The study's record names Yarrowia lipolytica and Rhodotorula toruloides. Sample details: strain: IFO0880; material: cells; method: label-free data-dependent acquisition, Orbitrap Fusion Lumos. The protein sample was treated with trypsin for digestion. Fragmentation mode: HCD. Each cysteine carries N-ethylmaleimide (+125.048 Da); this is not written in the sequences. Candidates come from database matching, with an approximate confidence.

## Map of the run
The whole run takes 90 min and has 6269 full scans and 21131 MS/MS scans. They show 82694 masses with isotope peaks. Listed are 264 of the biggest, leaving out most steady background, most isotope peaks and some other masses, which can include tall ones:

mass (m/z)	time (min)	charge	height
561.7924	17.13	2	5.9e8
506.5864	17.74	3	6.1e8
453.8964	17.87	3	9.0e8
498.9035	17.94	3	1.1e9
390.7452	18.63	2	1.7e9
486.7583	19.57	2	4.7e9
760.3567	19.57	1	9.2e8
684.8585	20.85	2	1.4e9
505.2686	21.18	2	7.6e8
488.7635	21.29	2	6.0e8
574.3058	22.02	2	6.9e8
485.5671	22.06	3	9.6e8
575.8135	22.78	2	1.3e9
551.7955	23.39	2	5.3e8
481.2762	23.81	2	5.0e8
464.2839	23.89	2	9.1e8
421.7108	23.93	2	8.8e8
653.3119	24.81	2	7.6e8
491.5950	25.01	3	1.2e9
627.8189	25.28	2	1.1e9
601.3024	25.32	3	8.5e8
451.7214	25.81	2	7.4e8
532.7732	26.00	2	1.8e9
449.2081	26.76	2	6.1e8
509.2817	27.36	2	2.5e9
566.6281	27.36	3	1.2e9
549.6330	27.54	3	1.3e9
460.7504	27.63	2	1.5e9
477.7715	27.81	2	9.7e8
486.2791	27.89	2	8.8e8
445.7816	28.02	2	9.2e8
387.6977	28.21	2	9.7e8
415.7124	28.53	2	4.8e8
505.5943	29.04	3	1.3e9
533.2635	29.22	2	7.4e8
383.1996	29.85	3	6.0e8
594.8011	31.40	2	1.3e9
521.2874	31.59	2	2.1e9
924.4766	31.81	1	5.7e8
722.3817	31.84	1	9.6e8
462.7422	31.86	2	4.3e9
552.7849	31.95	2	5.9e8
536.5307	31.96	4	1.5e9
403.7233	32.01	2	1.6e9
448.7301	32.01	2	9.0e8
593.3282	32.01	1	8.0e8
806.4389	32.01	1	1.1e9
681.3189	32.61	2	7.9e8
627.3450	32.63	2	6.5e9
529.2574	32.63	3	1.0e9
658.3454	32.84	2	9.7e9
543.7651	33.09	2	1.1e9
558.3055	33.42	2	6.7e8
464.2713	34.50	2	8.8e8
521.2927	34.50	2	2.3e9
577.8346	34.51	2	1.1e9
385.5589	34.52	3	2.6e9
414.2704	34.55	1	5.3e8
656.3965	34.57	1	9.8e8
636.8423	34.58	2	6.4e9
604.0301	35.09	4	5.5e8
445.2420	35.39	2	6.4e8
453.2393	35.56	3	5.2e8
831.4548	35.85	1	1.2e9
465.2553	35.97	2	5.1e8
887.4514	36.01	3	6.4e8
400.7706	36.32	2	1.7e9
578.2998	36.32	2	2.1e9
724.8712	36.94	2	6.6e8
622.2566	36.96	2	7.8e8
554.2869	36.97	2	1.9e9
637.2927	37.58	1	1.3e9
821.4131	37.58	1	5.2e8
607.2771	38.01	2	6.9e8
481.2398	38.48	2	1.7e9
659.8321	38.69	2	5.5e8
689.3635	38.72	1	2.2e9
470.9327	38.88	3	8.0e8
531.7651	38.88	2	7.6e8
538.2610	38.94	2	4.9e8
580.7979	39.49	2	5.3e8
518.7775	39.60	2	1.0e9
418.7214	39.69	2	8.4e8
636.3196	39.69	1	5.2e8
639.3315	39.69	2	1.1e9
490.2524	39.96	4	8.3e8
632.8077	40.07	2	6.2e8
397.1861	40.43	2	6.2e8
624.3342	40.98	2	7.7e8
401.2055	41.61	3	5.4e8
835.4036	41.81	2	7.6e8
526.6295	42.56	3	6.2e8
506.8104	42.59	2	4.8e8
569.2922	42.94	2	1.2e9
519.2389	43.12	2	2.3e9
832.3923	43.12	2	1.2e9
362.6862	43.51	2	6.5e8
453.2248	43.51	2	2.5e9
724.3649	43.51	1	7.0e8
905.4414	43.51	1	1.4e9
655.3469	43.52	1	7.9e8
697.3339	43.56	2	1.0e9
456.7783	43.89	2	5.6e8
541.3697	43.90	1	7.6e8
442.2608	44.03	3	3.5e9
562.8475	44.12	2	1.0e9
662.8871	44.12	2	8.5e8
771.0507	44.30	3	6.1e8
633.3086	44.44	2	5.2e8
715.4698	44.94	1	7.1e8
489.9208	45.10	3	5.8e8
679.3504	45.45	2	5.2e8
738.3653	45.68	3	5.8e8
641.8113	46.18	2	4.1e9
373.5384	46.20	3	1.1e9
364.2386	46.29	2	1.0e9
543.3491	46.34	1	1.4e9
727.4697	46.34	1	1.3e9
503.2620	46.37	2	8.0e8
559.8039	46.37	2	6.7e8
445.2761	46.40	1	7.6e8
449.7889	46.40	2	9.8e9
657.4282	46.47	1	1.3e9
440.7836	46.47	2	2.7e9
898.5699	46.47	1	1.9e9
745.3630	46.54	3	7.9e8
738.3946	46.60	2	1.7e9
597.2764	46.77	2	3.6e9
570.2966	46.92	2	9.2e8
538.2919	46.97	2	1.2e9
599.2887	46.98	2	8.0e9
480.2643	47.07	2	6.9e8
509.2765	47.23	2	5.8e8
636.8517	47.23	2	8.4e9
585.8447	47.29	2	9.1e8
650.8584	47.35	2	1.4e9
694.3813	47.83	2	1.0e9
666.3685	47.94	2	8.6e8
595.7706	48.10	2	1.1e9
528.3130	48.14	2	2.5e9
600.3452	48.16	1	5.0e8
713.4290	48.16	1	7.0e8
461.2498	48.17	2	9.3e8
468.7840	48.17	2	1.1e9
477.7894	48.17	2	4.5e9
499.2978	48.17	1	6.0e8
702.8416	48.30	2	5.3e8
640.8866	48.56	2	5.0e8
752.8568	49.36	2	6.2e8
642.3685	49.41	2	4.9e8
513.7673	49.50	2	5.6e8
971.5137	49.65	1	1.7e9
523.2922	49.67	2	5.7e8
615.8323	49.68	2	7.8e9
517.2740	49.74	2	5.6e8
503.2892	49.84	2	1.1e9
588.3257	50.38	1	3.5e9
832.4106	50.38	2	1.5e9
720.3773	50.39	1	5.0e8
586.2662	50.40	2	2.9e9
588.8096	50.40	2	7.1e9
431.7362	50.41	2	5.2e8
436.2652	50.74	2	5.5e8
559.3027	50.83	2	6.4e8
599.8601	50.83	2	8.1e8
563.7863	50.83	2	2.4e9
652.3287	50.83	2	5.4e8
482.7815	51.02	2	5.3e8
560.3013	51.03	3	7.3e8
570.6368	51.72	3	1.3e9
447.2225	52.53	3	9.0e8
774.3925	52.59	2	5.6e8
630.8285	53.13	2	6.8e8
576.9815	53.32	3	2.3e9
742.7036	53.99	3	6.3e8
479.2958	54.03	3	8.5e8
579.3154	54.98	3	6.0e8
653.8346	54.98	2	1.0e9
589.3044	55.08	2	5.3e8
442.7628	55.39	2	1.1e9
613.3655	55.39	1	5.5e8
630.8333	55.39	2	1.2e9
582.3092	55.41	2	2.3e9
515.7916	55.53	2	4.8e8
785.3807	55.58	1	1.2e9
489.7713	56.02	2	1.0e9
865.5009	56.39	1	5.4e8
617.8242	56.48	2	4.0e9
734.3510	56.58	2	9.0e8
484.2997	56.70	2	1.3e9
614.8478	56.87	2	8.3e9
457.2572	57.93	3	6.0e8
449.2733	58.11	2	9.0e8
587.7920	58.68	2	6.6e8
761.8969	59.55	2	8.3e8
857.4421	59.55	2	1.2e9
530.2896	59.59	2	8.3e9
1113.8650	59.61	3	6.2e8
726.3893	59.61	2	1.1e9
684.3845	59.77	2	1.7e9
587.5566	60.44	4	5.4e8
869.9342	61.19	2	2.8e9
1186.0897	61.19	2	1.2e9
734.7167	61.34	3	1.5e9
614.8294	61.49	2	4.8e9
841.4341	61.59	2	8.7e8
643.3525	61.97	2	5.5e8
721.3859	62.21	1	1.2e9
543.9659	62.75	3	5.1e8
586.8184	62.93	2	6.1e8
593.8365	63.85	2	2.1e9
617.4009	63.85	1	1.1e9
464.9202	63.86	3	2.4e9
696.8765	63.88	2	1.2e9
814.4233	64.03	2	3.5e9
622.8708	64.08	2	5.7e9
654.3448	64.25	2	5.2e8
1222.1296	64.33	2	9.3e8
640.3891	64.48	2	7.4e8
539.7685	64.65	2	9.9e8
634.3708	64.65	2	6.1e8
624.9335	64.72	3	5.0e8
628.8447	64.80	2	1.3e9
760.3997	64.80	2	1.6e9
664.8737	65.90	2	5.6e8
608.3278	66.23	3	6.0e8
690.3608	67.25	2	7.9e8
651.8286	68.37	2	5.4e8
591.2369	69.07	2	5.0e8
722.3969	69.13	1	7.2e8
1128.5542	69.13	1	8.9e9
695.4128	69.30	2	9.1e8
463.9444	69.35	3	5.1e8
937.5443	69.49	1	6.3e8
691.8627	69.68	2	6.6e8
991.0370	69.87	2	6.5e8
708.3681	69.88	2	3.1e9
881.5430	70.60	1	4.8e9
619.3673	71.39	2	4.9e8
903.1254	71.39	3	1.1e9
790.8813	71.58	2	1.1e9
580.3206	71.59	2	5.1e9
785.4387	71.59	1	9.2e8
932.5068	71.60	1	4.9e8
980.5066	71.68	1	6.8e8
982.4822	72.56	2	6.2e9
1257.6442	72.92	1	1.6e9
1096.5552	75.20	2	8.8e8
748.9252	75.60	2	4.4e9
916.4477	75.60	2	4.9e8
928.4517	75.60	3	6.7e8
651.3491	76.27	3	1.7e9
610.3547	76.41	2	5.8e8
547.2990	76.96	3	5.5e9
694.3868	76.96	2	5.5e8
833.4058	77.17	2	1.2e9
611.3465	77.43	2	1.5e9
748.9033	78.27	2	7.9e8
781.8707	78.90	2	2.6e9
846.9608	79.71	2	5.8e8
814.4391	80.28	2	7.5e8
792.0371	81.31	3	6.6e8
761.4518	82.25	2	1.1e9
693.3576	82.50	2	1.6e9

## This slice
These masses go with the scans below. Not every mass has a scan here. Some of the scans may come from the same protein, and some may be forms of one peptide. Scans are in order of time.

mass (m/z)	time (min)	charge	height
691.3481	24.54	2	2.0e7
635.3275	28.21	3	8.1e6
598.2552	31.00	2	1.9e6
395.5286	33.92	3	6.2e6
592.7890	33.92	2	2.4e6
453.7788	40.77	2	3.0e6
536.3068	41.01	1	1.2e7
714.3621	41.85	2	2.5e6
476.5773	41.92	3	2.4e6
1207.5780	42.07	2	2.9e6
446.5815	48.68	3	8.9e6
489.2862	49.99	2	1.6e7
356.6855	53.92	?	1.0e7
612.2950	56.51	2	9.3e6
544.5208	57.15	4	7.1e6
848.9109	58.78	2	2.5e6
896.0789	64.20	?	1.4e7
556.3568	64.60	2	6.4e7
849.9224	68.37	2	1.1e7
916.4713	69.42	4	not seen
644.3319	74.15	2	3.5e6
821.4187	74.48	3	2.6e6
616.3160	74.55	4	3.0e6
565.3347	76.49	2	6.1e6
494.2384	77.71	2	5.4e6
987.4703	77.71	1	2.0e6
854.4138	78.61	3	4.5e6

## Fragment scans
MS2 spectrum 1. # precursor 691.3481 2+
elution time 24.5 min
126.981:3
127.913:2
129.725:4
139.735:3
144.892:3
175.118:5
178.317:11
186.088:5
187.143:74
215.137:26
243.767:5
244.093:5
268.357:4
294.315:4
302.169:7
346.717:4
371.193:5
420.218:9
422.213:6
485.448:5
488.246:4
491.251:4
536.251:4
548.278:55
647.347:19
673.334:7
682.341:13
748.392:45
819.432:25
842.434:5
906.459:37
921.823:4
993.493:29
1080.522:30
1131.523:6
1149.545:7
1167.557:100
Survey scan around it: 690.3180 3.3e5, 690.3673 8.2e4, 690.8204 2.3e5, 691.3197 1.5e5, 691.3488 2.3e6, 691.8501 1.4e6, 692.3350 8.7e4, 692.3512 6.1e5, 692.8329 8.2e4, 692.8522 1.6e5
Peptide: TLSSSSATVGASSAR
Probability correct: 0.99
From: Arf-GAP domain-containing protein (AAT19DRAFT_9902, A0A2T0A198)
Peak assignments:
175.12: y(1)
187.14: a(2)
215.14: b(2)
302.17: b(3)
371.19: b(4)-H2O
420.22: y(4)
488.25: y(11)-H2O 2+
491.25: y(5)
548.28: y(6)
647.35: y(7)
682.34: p-H2O 2+
748.39: y(8)
819.43: y(9)
906.46: y(10)
993.49: y(11)
1080.52: y(12)
1149.55: y(13)-H2O
1167.56: y(13)

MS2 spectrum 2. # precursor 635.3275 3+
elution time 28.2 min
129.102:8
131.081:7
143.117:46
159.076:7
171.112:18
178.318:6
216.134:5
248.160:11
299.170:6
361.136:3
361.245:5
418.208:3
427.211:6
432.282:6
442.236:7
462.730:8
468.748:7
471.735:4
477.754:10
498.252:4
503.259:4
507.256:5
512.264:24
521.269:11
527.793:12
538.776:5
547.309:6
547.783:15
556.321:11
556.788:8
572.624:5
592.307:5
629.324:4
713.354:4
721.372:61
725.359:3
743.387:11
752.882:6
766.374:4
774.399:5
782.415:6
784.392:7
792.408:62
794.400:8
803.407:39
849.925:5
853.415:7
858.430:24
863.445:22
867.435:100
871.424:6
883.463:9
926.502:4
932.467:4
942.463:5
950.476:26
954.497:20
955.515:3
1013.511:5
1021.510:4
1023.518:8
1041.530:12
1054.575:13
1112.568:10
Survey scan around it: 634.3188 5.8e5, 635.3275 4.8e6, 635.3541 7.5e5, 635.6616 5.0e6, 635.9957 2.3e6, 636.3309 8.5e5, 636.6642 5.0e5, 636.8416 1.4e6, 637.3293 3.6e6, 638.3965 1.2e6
Peptide: AVQTRPETASAASSDALTK
Probability correct: 0.99
From: BY PROTMAP: gi|472587500|gb|EMS24996.1| ELMO domain containing protein [Rhodosporidium toruloides NP11] gi|647398549|emb|CDR42566.1| RHTO0S07e01310g1_1 [Rhodosporidium toruloides] (FGENESH: predicted gene_12.52, A0A0K3CS71)
Peak assignments:
129.10: y(1)-H2O
131.08: internal AS-CO
143.12: a(2)
159.08: internal AS
171.11: b(2)
248.16: y(2)
299.17: b(3)
361.14: internal ASSD
361.25: y(3)
432.28: y(4)
442.24: b(8) 2+
468.75: b(9)-H2O 2+
477.75: b(9) 2+
512.26: b(10)-H2O 2+
521.27: b(10) 2+
547.31: y(5)
547.78: b(11)-H2O 2+
556.32: b(5)
556.79: b(11) 2+
592.31: b(12) 2+
629.32: p-H2O 3+
721.37: y(7)
752.88: y(15) 2+
774.40: y(8)-H2O
782.42: b(7)
792.41: y(8)
794.40: y(16)-H2O 2+
803.41: y(16) 2+
858.43: y(17)-H2O 2+
863.45: y(9)
867.44: y(17) 2+
883.46: b(8)
926.50: a(9)
932.47: y(10)-H2O
950.48: y(10)
954.50: b(9)
1021.51: y(11)
1023.52: b(10)-H2O
1041.53: b(10)
1112.57: b(11)

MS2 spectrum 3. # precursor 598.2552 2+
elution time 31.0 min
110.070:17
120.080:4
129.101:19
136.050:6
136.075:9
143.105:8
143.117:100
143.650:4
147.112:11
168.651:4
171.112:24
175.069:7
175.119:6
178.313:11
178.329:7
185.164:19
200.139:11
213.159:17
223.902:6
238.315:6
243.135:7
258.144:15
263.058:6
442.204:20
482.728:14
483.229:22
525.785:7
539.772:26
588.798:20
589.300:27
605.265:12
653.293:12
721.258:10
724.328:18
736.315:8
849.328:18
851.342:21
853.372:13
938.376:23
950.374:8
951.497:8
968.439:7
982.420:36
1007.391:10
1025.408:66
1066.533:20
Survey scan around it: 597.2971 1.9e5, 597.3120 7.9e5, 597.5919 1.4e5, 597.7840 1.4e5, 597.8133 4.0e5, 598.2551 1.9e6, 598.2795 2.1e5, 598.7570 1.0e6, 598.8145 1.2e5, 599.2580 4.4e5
Peptide: GISSDMYHQTG
Probability correct: 0.99
From: Arf-GAP domain-containing protein (AAT19DRAFT_9902, A0A2T0A198)
Peak assignments:
110.07: imm H
136.08: imm Y
143.12: a(2)
171.11: b(2)
258.14: b(3)
442.20: y(4)
605.27: y(5)
736.32: y(6)
851.34: y(7)
938.38: y(8)
1007.39: y(9)-H2O
1025.41: y(9)

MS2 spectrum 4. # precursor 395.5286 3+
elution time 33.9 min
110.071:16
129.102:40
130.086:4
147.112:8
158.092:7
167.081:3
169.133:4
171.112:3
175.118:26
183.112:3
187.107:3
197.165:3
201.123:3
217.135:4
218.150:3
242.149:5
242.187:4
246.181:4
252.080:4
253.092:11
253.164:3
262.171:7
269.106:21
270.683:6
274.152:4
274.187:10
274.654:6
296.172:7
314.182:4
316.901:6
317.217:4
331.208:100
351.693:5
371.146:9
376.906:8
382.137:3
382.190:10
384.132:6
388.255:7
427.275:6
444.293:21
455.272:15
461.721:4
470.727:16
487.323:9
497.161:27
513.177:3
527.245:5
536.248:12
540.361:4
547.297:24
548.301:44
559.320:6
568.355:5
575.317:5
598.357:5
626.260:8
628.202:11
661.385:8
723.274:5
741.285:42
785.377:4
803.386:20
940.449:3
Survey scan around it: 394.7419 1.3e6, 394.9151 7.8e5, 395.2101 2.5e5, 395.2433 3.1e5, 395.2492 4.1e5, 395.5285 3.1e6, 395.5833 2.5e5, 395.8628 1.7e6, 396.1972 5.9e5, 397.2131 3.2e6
Peptide: LMHDEDLGVR
Probability correct: 0.99
From: Armadillo-type fold (FGENESH: predicted gene_6.8, A0A0K3CFC4)
Peak assignments:
110.07: imm H
158.09: y(1)-NH3
171.11: internal LG
175.12: y(1)
217.14: a(2)
253.09: internal HD
269.11: internal MH
274.19: y(2)
314.18: y(3)-NH3
331.21: y(3)
371.15: b(6) 2+
382.14: internal HDE
382.19: b(3)
384.13: internal MHD
444.29: y(4)
461.72: y(8)-H2O 2+
470.73: y(8) 2+
497.16: internal HDED
513.18: internal MHDE
527.25: y(9)-H2O 2+
536.25: y(9) 2+
559.32: y(5)
626.26: b(5)
723.27: b(6)-H2O
741.29: b(6)
785.38: y(7)-H2O
803.39: y(7)
940.45: y(8)

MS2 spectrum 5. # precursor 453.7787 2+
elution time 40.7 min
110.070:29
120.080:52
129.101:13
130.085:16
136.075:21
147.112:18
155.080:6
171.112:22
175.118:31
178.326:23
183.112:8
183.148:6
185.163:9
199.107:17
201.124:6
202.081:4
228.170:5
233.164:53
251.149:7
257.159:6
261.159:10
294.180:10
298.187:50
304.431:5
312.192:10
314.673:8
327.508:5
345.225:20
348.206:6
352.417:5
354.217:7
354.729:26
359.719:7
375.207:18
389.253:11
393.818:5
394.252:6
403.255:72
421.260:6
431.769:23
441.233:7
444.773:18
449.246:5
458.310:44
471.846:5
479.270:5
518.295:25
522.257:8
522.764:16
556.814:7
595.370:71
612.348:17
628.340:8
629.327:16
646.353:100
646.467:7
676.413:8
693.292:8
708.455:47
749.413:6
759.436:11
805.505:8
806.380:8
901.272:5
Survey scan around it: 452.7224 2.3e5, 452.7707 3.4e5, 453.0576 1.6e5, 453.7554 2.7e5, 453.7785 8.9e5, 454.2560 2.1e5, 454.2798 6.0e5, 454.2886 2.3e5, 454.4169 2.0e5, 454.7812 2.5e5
Peptide: no peptide assigned

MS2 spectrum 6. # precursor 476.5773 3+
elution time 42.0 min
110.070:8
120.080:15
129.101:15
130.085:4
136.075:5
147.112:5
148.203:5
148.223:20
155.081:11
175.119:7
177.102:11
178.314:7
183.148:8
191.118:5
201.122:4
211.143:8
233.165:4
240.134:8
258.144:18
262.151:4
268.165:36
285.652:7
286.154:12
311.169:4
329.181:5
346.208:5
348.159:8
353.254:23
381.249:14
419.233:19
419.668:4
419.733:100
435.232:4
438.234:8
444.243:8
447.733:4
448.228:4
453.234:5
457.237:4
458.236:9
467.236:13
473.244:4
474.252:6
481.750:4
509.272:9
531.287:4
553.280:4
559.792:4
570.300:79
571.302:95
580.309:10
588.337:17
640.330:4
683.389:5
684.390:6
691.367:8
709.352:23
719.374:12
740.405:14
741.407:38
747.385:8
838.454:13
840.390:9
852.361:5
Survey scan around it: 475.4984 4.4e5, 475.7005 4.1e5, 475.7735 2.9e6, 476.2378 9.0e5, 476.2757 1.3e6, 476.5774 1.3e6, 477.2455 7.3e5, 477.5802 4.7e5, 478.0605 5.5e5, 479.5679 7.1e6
Peptide: KPDPAAEMLEQAK
Probability correct: 0.99
From: FGENESH: predicted gene_2.239 protein (FGENESH: predicted gene_2.239, A0A0K3C6A0)
Peak assignments:
129.10: y(1)-H2O
130.09: y(1)-NH3
147.11: y(1)
201.12: y(2)-NH3
240.13: internal PAA
286.15: y(5)-NH3 2+
329.18: y(3)-NH3
346.21: y(3)
438.23: b(4)
457.24: y(4)-H2O
509.27: b(5)
571.30: y(5)-NH3
580.31: b(6)
588.34: y(5)
709.35: b(7)
719.37: y(6)
840.39: b(8)
Probably co-isolated: LPGLPPNSR [z=2] - y(1) 175.12, b(2) 211.14, y(2) 262.15, b(3) 268.17, b(4) 381.25, y(4) 473.24, y(5) 570.30, y(7) 740.41

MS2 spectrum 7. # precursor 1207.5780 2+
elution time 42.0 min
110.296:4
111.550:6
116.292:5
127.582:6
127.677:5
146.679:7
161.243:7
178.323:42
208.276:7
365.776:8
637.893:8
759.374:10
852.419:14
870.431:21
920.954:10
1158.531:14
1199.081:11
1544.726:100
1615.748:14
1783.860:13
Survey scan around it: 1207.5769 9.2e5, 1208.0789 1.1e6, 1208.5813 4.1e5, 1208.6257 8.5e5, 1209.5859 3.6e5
Peptide: GQTSLSGPAAPSTTGEAAAAAEGQGAR
Probability correct: 0.60
From: MatE-domain containing protein (AAT19DRAFT_9470, A0A2T0A2A8), if the peptide is right
Peak assignments:
759.37: y(8)
852.42: b(10)-H2O
870.43: b(10)
920.95: y(21) 2+
1158.53: y(13)
1199.08: p-NH3 2+
1544.73: y(17)
1615.75: y(18)
1783.86: y(20)

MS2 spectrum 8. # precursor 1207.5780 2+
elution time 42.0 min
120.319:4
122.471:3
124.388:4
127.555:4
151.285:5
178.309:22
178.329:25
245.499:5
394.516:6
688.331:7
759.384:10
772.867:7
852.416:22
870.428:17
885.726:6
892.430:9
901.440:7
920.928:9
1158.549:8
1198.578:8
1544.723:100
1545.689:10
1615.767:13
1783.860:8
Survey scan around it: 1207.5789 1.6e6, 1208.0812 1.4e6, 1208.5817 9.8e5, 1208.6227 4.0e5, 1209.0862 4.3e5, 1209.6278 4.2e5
Peptide: GQTSLSGPAAPSTTGEAAAAAEGQGAR
Probability correct: 0.90
From: MatE-domain containing protein (AAT19DRAFT_9470, A0A2T0A2A8)
Peak assignments:
688.33: y(7)
759.38: y(8)
772.87: y(17) 2+
852.42: b(10)-H2O
870.43: b(10)
892.43: y(20) 2+
901.44: y(10)
920.93: y(21) 2+
1158.55: y(13)
1198.58: p-H2O 2+
1544.72: y(17)
1615.77: y(18)
1783.86: y(20)

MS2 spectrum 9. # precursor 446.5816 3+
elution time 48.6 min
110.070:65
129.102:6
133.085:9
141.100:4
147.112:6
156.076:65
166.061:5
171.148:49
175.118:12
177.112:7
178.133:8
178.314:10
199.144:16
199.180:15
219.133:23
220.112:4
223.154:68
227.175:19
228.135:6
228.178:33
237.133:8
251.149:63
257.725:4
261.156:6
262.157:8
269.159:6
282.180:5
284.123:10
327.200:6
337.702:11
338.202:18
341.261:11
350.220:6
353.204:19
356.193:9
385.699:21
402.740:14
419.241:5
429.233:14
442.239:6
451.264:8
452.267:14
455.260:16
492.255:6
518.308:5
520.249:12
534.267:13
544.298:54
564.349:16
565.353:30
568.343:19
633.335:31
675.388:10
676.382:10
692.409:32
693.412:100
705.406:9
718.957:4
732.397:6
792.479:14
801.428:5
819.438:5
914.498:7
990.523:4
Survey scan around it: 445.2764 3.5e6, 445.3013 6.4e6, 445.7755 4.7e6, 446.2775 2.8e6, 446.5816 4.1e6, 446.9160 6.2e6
Peptide: HLPADVHIVSIH
Probability correct: 0.99
From: Prephenate dehydrogenase (AAT19DRAFT_16225, A0A2T0A626)
Peak assignments:
110.07: imm H
156.08: y(1)
219.13: y(4)-H2O 2+
223.15: a(2)
228.14: y(4) 2+
237.13: internal VH
251.15: b(2)
269.16: y(2)
282.18: internal LPA
284.12: internal PAD
350.22: internal VHI
353.20: y(6) 2+
356.19: y(3)
385.70: b(7) 2+
402.74: y(7) 2+
419.24: b(4)
442.24: b(8) 2+
455.26: y(4)
520.25: internal PADVH
534.27: b(5)
544.30: y(10) 2+
568.34: y(5)
633.34: b(6)
705.41: y(6)
990.52: y(9)

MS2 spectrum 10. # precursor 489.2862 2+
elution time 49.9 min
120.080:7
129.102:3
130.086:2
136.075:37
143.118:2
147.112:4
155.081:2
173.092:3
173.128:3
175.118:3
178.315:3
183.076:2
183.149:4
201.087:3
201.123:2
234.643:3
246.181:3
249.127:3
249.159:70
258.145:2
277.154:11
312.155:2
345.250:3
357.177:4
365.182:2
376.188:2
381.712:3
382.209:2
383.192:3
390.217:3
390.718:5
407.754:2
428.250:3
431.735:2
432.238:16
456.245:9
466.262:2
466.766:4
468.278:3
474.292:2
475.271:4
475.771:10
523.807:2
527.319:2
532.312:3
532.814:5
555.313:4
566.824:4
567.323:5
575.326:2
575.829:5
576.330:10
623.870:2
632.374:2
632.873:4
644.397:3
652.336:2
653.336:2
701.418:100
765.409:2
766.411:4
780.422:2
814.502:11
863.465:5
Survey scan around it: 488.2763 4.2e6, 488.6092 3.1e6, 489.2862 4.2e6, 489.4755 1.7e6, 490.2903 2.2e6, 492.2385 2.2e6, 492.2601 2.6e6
Peptide: YIGGIEVVK
Probability correct: 0.98
From: Prephenate dehydrogenase (AAT19DRAFT_16225, A0A2T0A626)
Peak assignments:
129.10: y(1)-H2O
130.09: y(1)-NH3
136.08: imm Y
147.11: y(1)
246.18: y(2)
249.16: a(2)
277.15: b(2)
345.25: y(3)
357.18: internal GGIE
407.75: y(8) 2+
474.29: y(4)
644.40: y(6)
701.42: y(7)
814.50: y(8)

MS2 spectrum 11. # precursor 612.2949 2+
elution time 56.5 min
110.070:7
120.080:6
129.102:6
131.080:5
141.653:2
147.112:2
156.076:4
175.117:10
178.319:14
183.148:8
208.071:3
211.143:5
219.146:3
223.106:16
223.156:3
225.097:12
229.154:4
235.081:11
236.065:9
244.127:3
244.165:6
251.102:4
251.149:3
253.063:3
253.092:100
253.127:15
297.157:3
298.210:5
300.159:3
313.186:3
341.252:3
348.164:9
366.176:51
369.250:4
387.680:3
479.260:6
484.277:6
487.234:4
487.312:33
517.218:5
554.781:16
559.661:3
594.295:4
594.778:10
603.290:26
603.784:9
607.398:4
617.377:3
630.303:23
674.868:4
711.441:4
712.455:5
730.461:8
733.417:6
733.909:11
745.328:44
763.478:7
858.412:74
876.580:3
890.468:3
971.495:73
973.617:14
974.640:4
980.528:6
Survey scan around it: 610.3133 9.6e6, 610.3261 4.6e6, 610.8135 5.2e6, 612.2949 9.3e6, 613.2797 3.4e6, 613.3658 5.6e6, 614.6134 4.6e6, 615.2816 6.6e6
Peptide: DHLIDLCNR
Probability correct: 0.99
From: Mediator of RNA polymerase II transcription subunit 14 (FGENESH: predicted gene_3.513, A0A0K3CG79)
Peak assignments:
110.07: imm H
175.12: y(1)
223.16: internal HL-CO
225.10: a(2)
235.08: b(2)-H2O
251.15: internal HL
253.09: b(2)
348.16: b(3)-H2O
366.18: b(3)
479.26: b(4)
517.22: y(3)
554.78: y(8) 2+
603.29: p-H2O 2+
603.78: p-NH3 2+
630.30: y(4)
745.33: y(5)
858.41: y(6)
971.50: y(7)

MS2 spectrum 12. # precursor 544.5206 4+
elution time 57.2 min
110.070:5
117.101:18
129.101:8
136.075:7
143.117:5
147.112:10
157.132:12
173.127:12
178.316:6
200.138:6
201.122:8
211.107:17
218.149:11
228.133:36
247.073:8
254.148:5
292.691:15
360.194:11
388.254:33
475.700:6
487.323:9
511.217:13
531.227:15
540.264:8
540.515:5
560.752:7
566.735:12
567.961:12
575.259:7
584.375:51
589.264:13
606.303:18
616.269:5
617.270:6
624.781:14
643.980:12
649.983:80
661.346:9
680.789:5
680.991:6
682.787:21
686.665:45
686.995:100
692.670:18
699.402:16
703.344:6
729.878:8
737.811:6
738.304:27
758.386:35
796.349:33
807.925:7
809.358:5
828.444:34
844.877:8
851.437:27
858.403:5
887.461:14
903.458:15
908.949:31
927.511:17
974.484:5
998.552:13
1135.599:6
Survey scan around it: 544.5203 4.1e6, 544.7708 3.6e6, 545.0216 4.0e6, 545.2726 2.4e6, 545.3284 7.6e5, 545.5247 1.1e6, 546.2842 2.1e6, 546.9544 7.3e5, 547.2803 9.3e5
Peptide: VQMDSVGHWHAVEDPVGLAK
Probability correct: 0.99
From: Putative hydrolase (FGENESH: predicted gene_1.239, A0A0K3C6A4)
Peak assignments:
110.07: imm H
129.10: y(1)-H2O
147.11: y(1)
200.14: a(2)
201.12: y(2)-NH3
211.11: b(2)-NH3
218.15: y(2)
228.13: b(2)
247.07: internal MD
254.15: internal PVG
292.69: y(6) 2+
388.25: y(4)
487.32: y(5)
540.26: p-NH3 4+
540.52: p-NH3 4+ iso1
567.96: y(16) 3+
584.38: y(6)
589.26: b(10) 2+
606.30: y(17) 3+
616.27: b(11)-NH3 2+
624.78: b(11) 2+
649.98: y(18) 3+
661.35: y(12) 2+
692.67: y(19) 3+
699.40: y(7)
729.88: y(13) 2+
758.39: y(14) 2+
796.35: b(14) 2+
807.93: y(15) 2+
828.44: y(8)
844.88: b(15) 2+
851.44: y(16) 2+
908.95: y(17) 2+
927.51: y(9)
998.55: y(10)
1135.60: y(11)

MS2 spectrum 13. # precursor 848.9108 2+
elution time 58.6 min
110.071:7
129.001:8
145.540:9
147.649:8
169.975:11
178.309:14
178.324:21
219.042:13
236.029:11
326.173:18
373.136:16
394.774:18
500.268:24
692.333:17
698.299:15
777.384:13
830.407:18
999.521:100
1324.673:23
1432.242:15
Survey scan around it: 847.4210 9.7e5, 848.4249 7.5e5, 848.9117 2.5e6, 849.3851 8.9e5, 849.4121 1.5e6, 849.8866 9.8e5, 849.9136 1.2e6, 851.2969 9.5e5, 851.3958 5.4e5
Peptide: DQEPEVPPLPEQYR
Probability correct: 0.60
From: Uncharacterized protein (FGENESH: predicted gene_2.486, A0A0K3CE51), if the peptide is right
Peak assignments:
373.14: b(3)
500.27: y(8) 2+
692.33: y(5)
698.30: b(6)
999.52: y(8)
1324.67: y(11)

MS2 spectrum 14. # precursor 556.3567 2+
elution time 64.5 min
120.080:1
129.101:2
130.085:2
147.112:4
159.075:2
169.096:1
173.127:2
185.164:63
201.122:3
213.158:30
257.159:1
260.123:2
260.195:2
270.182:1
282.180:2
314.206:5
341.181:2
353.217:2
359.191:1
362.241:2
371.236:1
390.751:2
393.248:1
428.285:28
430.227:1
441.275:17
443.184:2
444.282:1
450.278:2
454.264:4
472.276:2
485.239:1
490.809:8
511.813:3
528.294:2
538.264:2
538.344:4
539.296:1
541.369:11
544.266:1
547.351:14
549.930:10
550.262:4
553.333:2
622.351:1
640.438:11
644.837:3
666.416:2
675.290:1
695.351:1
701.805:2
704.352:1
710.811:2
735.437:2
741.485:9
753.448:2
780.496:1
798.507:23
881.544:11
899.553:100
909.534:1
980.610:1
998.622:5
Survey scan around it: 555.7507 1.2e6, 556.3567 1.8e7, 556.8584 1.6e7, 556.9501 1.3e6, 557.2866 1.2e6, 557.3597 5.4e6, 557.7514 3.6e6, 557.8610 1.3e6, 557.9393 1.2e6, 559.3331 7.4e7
Peptide: LVTGTVLPALK
Probability correct: 0.99
From: Armadillo-type fold (FGENESH: predicted gene_6.8, A0A0K3CFC4)
Peak assignments:
129.10: y(1)-H2O
130.09: y(1)-NH3
147.11: y(1)
159.08: internal TG
169.10: internal PA
173.13: internal VT-CO
185.16: a(2)
201.12: internal VT
213.16: b(2)
260.12: internal TGT
260.20: y(2)
282.18: internal LPA
314.21: b(3)
353.22: b(4)-H2O
359.19: internal VTGT
362.24: y(7)-H2O 2+
390.75: y(8)-H2O 2+
428.29: y(4)
441.28: y(9)-H2O 2+
444.28: a(5)
450.28: y(9) 2+
454.26: b(5)-H2O
472.28: b(5)
490.81: y(10)-H2O 2+
541.37: y(5)
547.35: p-H2O 2+
553.33: b(6)-H2O
640.44: y(6)
666.42: b(7)-H2O
741.49: y(7)
780.50: y(8)-H2O
798.51: y(8)
881.54: y(9)-H2O
899.55: y(9)
980.61: y(10)-H2O
998.62: y(10)

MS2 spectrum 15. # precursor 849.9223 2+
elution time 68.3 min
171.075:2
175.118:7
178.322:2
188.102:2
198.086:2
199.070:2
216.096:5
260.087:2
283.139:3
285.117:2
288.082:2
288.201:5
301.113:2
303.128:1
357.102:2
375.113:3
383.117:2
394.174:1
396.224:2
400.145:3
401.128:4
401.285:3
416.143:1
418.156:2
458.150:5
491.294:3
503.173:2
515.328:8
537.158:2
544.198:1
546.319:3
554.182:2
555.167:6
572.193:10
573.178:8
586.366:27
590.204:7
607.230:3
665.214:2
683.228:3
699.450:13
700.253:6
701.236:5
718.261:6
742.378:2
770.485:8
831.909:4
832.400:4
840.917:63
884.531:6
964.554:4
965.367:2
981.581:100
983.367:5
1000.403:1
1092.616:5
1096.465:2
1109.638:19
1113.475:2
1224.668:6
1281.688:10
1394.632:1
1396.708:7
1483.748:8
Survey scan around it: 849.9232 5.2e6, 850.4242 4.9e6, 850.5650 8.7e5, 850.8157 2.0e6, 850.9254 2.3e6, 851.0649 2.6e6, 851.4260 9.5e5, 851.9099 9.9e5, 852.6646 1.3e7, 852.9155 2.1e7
Peptide: QSSDGDQPNAIANLLR
Probability correct: 0.99
From: Uncharacterized protein (FGENESH: predicted gene_2.486, A0A0K3CE51)
Peak assignments:
175.12: y(1)
188.10: a(2)
198.09: b(2)-H2O
199.07: b(2)-NH3
216.10: b(2)
260.09: internal SDG
283.14: internal PNA
285.12: b(3)-H2O
288.08: internal DGD
288.20: y(2)
301.11: internal GDQ
303.13: b(3)
375.11: internal SDGD
396.22: internal PNAI
400.15: b(4)-H2O
401.13: b(4)-NH3
401.29: y(3)
416.14: internal DGDQ
418.16: b(4)
458.15: b(5)-NH3
491.29: y(9) 2+
515.33: y(4)
572.19: b(6)-H2O
573.18: b(6)-NH3
586.37: y(5)
590.20: b(6)
699.45: y(6)
700.25: b(7)-H2O
701.24: b(7)-NH3
718.26: b(7)
742.38: y(14) 2+
770.49: y(7)
840.92: p-H2O 2+
884.53: y(8)
964.55: y(9)-NH3
981.58: y(9)
983.37: b(10)-NH3
1000.40: b(10)
1092.62: y(10)-NH3
1109.64: y(10)
1113.48: b(11)
1224.67: y(11)
1281.69: y(12)
1396.71: y(13)
1483.75: y(14)

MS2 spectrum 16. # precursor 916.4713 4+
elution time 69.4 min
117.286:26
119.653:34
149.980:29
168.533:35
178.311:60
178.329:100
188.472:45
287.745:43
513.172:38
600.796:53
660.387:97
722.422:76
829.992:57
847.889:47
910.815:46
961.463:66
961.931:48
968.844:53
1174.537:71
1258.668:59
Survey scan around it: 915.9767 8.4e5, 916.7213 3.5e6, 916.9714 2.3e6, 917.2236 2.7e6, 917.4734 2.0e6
Peptide: APTNLFDSSVDPLADTDSSASKPPPAPPVKPPPPPR
Probability correct: 0.60
From: von Willebrand factor type A domain-domain containing protein (FGENESH: predicted gene_5.277, A0A0K3CI32), if the peptide is right
Peak assignments:
660.39: y(6)
722.42: y(14) 2+
829.99: y(16) 2+
910.82: y(27) 3+
968.84: y(29) 3+
1258.67: y(25) 2+

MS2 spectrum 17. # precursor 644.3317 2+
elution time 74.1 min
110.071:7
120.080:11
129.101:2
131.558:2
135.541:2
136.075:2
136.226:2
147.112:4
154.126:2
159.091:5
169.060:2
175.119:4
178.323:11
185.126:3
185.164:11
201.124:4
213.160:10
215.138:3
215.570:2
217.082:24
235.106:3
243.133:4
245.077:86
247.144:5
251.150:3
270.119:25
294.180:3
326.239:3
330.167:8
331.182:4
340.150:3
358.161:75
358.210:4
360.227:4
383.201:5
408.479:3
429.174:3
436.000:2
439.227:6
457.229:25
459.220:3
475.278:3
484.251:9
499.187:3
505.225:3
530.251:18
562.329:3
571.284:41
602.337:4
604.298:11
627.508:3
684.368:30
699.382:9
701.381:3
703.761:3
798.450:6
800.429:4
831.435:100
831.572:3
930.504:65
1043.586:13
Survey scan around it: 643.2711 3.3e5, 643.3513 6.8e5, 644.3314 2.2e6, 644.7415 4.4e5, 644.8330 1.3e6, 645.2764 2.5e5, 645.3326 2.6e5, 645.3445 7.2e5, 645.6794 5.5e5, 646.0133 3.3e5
Peptide: DEIVFISTLHGG
Probability correct: 0.99
From: Ubiquitin-related modifier 1 (URM1, A0A061AN94)
Peak assignments:
110.07: imm H
120.08: imm F
185.16: internal IV-CO
201.12: internal IS
213.16: internal IV
215.14: internal TL
217.08: a(2)
243.13: internal EI
245.08: b(2)
247.14: internal VF
251.15: internal LH
270.12: y(3)
330.17: a(3)
340.15: b(3)-H2O
358.16: b(3)
360.23: internal IVF
383.20: y(4)
439.23: internal STLH
457.23: b(4)
484.25: y(5)
571.28: y(6)
604.30: b(5)
684.37: y(7)
831.44: y(8)
930.50: y(9)
1043.59: y(10)

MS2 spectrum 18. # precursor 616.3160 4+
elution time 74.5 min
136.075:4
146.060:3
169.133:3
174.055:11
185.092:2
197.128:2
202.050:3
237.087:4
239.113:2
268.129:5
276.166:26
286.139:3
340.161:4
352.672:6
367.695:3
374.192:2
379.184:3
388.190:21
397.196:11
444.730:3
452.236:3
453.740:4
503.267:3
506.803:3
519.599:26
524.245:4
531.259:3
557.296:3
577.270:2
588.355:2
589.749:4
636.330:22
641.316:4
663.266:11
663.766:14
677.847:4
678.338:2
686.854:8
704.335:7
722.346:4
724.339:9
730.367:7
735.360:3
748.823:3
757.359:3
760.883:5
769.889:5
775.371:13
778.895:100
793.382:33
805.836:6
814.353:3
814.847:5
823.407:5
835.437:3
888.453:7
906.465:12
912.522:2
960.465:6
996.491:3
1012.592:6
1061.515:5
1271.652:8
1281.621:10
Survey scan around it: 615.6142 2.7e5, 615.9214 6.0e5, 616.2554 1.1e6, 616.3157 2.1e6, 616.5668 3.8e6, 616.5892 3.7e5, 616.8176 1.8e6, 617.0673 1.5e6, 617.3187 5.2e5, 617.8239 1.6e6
Peptide: THTPSPTALPSTPLTHVFWDTR
Probability correct: 0.99
From: Putative Metallo-beta-lactamase domain protein (FGENESH: predicted gene_4.51, A0A0K3C9J1)
Peak assignments:
185.09: internal PS
239.11: b(2)
268.13: internal TPS-H2O
276.17: y(2)
286.14: internal TPS
340.16: b(3)
352.67: b(7)-H2O 2+
388.19: b(8)-H2O 2+
397.20: b(8) 2+
444.73: b(9)-H2O 2+
453.74: b(9) 2+
519.60: y(13) 3+
524.25: b(5)
531.26: y(8) 2+
557.30: y(14) 3+
577.27: y(4)
636.33: y(10) 2+
677.85: y(11)-H2O 2+
678.34: y(11)-NH3 2+
686.85: y(11) 2+
704.34: b(7)-H2O
722.35: b(7)
724.34: y(5)
730.37: y(12) 2+
769.89: y(13)-H2O 2+
775.37: b(8)-H2O
778.90: y(13) 2+
793.38: b(8)
823.41: y(6)
835.44: y(14) 2+
888.45: b(9)-H2O
906.47: b(9)
960.47: y(7)
1061.52: y(8)
1271.65: y(10)

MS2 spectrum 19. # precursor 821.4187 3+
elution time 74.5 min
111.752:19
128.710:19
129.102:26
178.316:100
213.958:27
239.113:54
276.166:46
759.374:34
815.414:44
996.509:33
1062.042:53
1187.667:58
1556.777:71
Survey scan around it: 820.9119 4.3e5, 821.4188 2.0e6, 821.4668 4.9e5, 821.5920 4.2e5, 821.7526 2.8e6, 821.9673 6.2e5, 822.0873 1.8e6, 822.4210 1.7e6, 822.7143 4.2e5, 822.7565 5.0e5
Peptide: THTPSPTALPSTPLTHVFWDTR
Probability correct: 0.60
From: Putative Metallo-beta-lactamase domain protein (FGENESH: predicted gene_4.51, A0A0K3C9J1), if the peptide is right
Peak assignments:
239.11: b(2)
276.17: y(2)
815.41: p-H2O 3+
1062.04: y(19) 2+
1556.78: y(13)

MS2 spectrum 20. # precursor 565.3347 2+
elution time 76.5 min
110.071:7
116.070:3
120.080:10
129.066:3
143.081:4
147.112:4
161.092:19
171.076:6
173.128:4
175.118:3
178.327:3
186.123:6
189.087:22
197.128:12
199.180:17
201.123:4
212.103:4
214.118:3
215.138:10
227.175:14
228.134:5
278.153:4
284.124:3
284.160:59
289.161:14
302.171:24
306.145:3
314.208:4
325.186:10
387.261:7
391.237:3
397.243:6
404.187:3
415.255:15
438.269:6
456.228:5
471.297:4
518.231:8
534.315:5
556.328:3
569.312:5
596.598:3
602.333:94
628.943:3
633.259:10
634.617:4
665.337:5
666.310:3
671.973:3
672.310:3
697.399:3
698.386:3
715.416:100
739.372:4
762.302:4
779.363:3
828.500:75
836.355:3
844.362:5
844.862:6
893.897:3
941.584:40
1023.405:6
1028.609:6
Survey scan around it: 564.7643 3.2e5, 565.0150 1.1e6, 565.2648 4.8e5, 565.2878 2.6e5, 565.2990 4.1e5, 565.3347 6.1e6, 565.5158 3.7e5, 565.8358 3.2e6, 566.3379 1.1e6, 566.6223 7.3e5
Peptide: TSLILPNLMK
Probability correct: 0.99
From: Uncharacterized protein (FGENESH: predicted gene_2.486, A0A0K3CE51)
Peak assignments:
147.11: y(1)
161.09: a(2)
171.08: b(2)-H2O
173.13: internal SL-CO
189.09: b(2)
199.18: internal LI-CO
201.12: internal SL
212.10: internal PN
227.18: internal LI
228.13: internal NL
278.15: y(2)
284.16: b(3)-H2O
302.17: b(3)
314.21: internal SLI
325.19: internal LPN
387.26: a(4)
391.24: y(3)
397.24: b(4)-H2O
415.26: b(4)
438.27: internal ILPN
456.23: internal PNLM
471.30: y(8) 2+
556.33: p-H2O 2+
602.33: y(5)
698.39: y(6)-NH3
715.42: y(6)
828.50: y(7)
941.58: y(8)
1028.61: y(9)

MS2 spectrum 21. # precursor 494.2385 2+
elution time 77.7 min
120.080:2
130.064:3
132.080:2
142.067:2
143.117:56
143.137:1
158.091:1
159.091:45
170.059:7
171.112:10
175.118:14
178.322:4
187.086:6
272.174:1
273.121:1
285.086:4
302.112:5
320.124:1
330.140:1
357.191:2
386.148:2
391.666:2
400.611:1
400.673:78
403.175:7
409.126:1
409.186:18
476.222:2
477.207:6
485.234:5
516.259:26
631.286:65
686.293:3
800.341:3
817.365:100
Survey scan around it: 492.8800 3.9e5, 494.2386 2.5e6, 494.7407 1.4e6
Peptide: GLWDLCR
Probability correct: 0.99
From: AB hydrolase-1 domain-containing protein (FGENESH: predicted gene_16.66, A0A0K3CNH1)
Peak assignments:
143.12: a(2)
158.09: y(1)-NH3
159.09: imm W
171.11: b(2)
175.12: y(1)
302.11: internal WD
357.19: b(3)
386.15: y(2)-NH3
400.67: y(5)-NH3 2+
403.18: y(2)
409.19: y(5) 2+
485.23: p-H2O 2+
516.26: y(3)
631.29: y(4)
800.34: y(5)-NH3
817.37: y(5)

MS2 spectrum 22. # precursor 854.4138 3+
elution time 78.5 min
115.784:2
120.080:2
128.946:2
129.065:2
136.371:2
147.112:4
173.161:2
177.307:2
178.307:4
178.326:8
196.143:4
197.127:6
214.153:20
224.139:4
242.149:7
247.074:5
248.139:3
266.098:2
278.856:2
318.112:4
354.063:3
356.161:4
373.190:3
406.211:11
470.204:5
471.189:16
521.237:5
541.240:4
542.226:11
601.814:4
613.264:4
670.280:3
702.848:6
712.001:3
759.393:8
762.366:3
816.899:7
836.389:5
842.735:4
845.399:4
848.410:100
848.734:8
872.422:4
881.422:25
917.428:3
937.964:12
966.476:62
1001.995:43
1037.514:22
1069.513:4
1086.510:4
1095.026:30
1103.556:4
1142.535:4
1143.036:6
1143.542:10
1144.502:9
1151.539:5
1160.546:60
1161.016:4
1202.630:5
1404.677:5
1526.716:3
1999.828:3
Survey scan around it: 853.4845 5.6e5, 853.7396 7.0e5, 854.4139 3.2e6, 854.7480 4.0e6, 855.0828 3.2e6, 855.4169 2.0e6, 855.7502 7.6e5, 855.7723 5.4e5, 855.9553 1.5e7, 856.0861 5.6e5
Peptide: QIMDAAGIEDLSDVQNALRN[Deamidated]GAMK
Probability correct: 0.98
From: Arf-GAP domain-containing protein (AAT19DRAFT_9902, A0A2T0A198)
Peak assignments:
129.07: internal AG
147.11: y(1)
214.15: a(2)
224.14: b(2)-H2O
242.15: b(2)
247.07: internal MD
318.11: internal MDA
356.16: b(3)-NH3
373.19: b(3)
406.21: y(4)
470.20: b(4)-H2O
471.19: b(4)-NH3
521.24: y(5)
541.24: b(5)-H2O
542.23: b(5)-NH3
601.81: y(11) 2+
613.26: b(6)-NH3
670.28: b(7)-NH3
702.85: y(13) 2+
759.39: y(14) 2+
816.90: y(15) 2+
848.41: p-H2O 3+
848.73: p-NH3 3+
872.42: y(16)-H2O 2+
881.42: y(16) 2+
937.96: y(17) 2+
966.48: y(18) 2+
1002.00: y(19) 2+
1037.51: y(20) 2+
1069.51: b(20)-H2O 2+
1086.51: y(21)-NH3 2+
1095.03: y(21) 2+
1103.56: y(10)
1142.54: b(22) 2+
1143.04: b(22) 2+ iso1
1143.54: b(22) 2+ iso2
1151.54: y(22)-H2O 2+
1160.55: y(22) 2+
1202.63: y(11)
1404.68: y(13)

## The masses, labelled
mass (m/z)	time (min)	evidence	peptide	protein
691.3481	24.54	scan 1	TLSSSSATVGASSAR	Arf-GAP domain-containing protein (A0A2T0A198)
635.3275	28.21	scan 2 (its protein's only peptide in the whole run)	AVQTRPETASAASSDALTK	BY PROTMAP: gi|472587500|gb|EMS24996.1| ELMO domain containing protein [Rhodosporidium toruloides NP11] gi|647398549|emb|CDR42566.1| RHTO0S07e01310g1_1 [Rhodosporidium toruloides] (A0A0K3CS71) (rests on one peptide)
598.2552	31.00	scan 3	GISSDMYHQTG	Arf-GAP domain-containing protein (A0A2T0A198)
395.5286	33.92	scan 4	LMHDEDLGVR	Armadillo-type fold (A0A0K3CFC4)
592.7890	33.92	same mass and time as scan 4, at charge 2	LMHDEDLGVR	Armadillo-type fold (A0A0K3CFC4)
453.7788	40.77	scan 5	unknown	-
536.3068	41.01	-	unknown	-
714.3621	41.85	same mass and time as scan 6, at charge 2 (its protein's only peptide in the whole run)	KPDPAAEMLEQAK	FGENESH: predicted gene_2.239 protein (A0A0K3C6A0) (rests on one peptide)
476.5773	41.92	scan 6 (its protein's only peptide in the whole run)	KPDPAAEMLEQAK	FGENESH: predicted gene_2.239 protein (A0A0K3C6A0) (rests on one peptide)
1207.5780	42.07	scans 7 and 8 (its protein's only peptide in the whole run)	GQTSLSGPAAPSTTGEAAAAAEGQGAR	MatE-domain containing protein (A0A2T0A2A8) (rests on one peptide)
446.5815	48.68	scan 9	HLPADVHIVSIH	Prephenate dehydrogenase (A0A2T0A626)
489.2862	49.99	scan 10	YIGGIEVVK	Prephenate dehydrogenase (A0A2T0A626)
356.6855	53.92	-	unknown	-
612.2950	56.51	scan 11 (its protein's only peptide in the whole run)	DHLIDLCNR	Mediator of RNA polymerase II transcription subunit 14 (A0A0K3CG79) (rests on one peptide)
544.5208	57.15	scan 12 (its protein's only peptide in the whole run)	VQMDSVGHWHAVEDPVGLAK	Putative hydrolase (A0A0K3C6A4) (rests on one peptide)
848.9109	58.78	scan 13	DQEPEVPPLPEQYR (uncertain)	Uncharacterized protein (A0A0K3CE51), if the peptide is right
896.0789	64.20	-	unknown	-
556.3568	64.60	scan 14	LVTGTVLPALK	Armadillo-type fold (A0A0K3CFC4)
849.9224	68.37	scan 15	QSSDGDQPNAIANLLR	Uncharacterized protein (A0A0K3CE51)
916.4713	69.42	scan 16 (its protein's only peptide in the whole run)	APTNLFDSSVDPLADTDSSASKPPPAPPVKPPPPPR (uncertain)	von Willebrand factor type A domain-domain containing protein (A0A0K3CI32), if the peptide is right (rests on one peptide)
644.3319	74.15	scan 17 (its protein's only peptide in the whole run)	DEIVFISTLHGG	URM1 (rests on one peptide)
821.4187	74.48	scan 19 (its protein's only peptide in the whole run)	THTPSPTALPSTPLTHVFWDTR (uncertain)	Putative Metallo-beta-lactamase domain protein (A0A0K3C9J1), if the peptide is right (rests on one peptide)
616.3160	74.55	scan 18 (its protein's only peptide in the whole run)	THTPSPTALPSTPLTHVFWDTR	Putative Metallo-beta-lactamase domain protein (A0A0K3C9J1) (rests on one peptide)
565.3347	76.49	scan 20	TSLILPNLMK	Uncharacterized protein (A0A0K3CE51)
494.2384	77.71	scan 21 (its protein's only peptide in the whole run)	GLWDLCR	AB hydrolase-1 domain-containing protein (A0A0K3CNH1) (rests on one peptide)
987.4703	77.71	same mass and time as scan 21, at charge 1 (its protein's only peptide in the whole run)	GLWDLCR	AB hydrolase-1 domain-containing protein (A0A0K3CNH1) (rests on one peptide)
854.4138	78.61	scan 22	QIMDAAGIEDLSDVQNALRN[Deamidated]GAMK	Arf-GAP domain-containing protein (A0A2T0A198)

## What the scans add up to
- Scans 1, 3 and 22: 3 peptides of Arf-GAP domain-containing protein (AAT19DRAFT_9902, A0A2T0A198). These scans cover residues 243-257, 406-416 and 478-501 of its 510 residues.
- Scans 4 and 14: 2 peptides of Armadillo-type fold (FGENESH: predicted gene_6.8, A0A0K3CFC4). These scans cover residues 216-226 and 1077-1086 of its 1290 residues.
- Scans 9 and 10: 2 peptides of Prephenate dehydrogenase (AAT19DRAFT_16225, A0A2T0A626). These scans cover residues 139-150 and 233-241 of its 463 residues.
- Scans 15 and 20: 2 peptides of Uncharacterized protein (FGENESH: predicted gene_2.486, A0A0K3CE51). These scans cover residues 54-63 and 1665-1680 of its 1763 residues. Scan 13 may belong here too.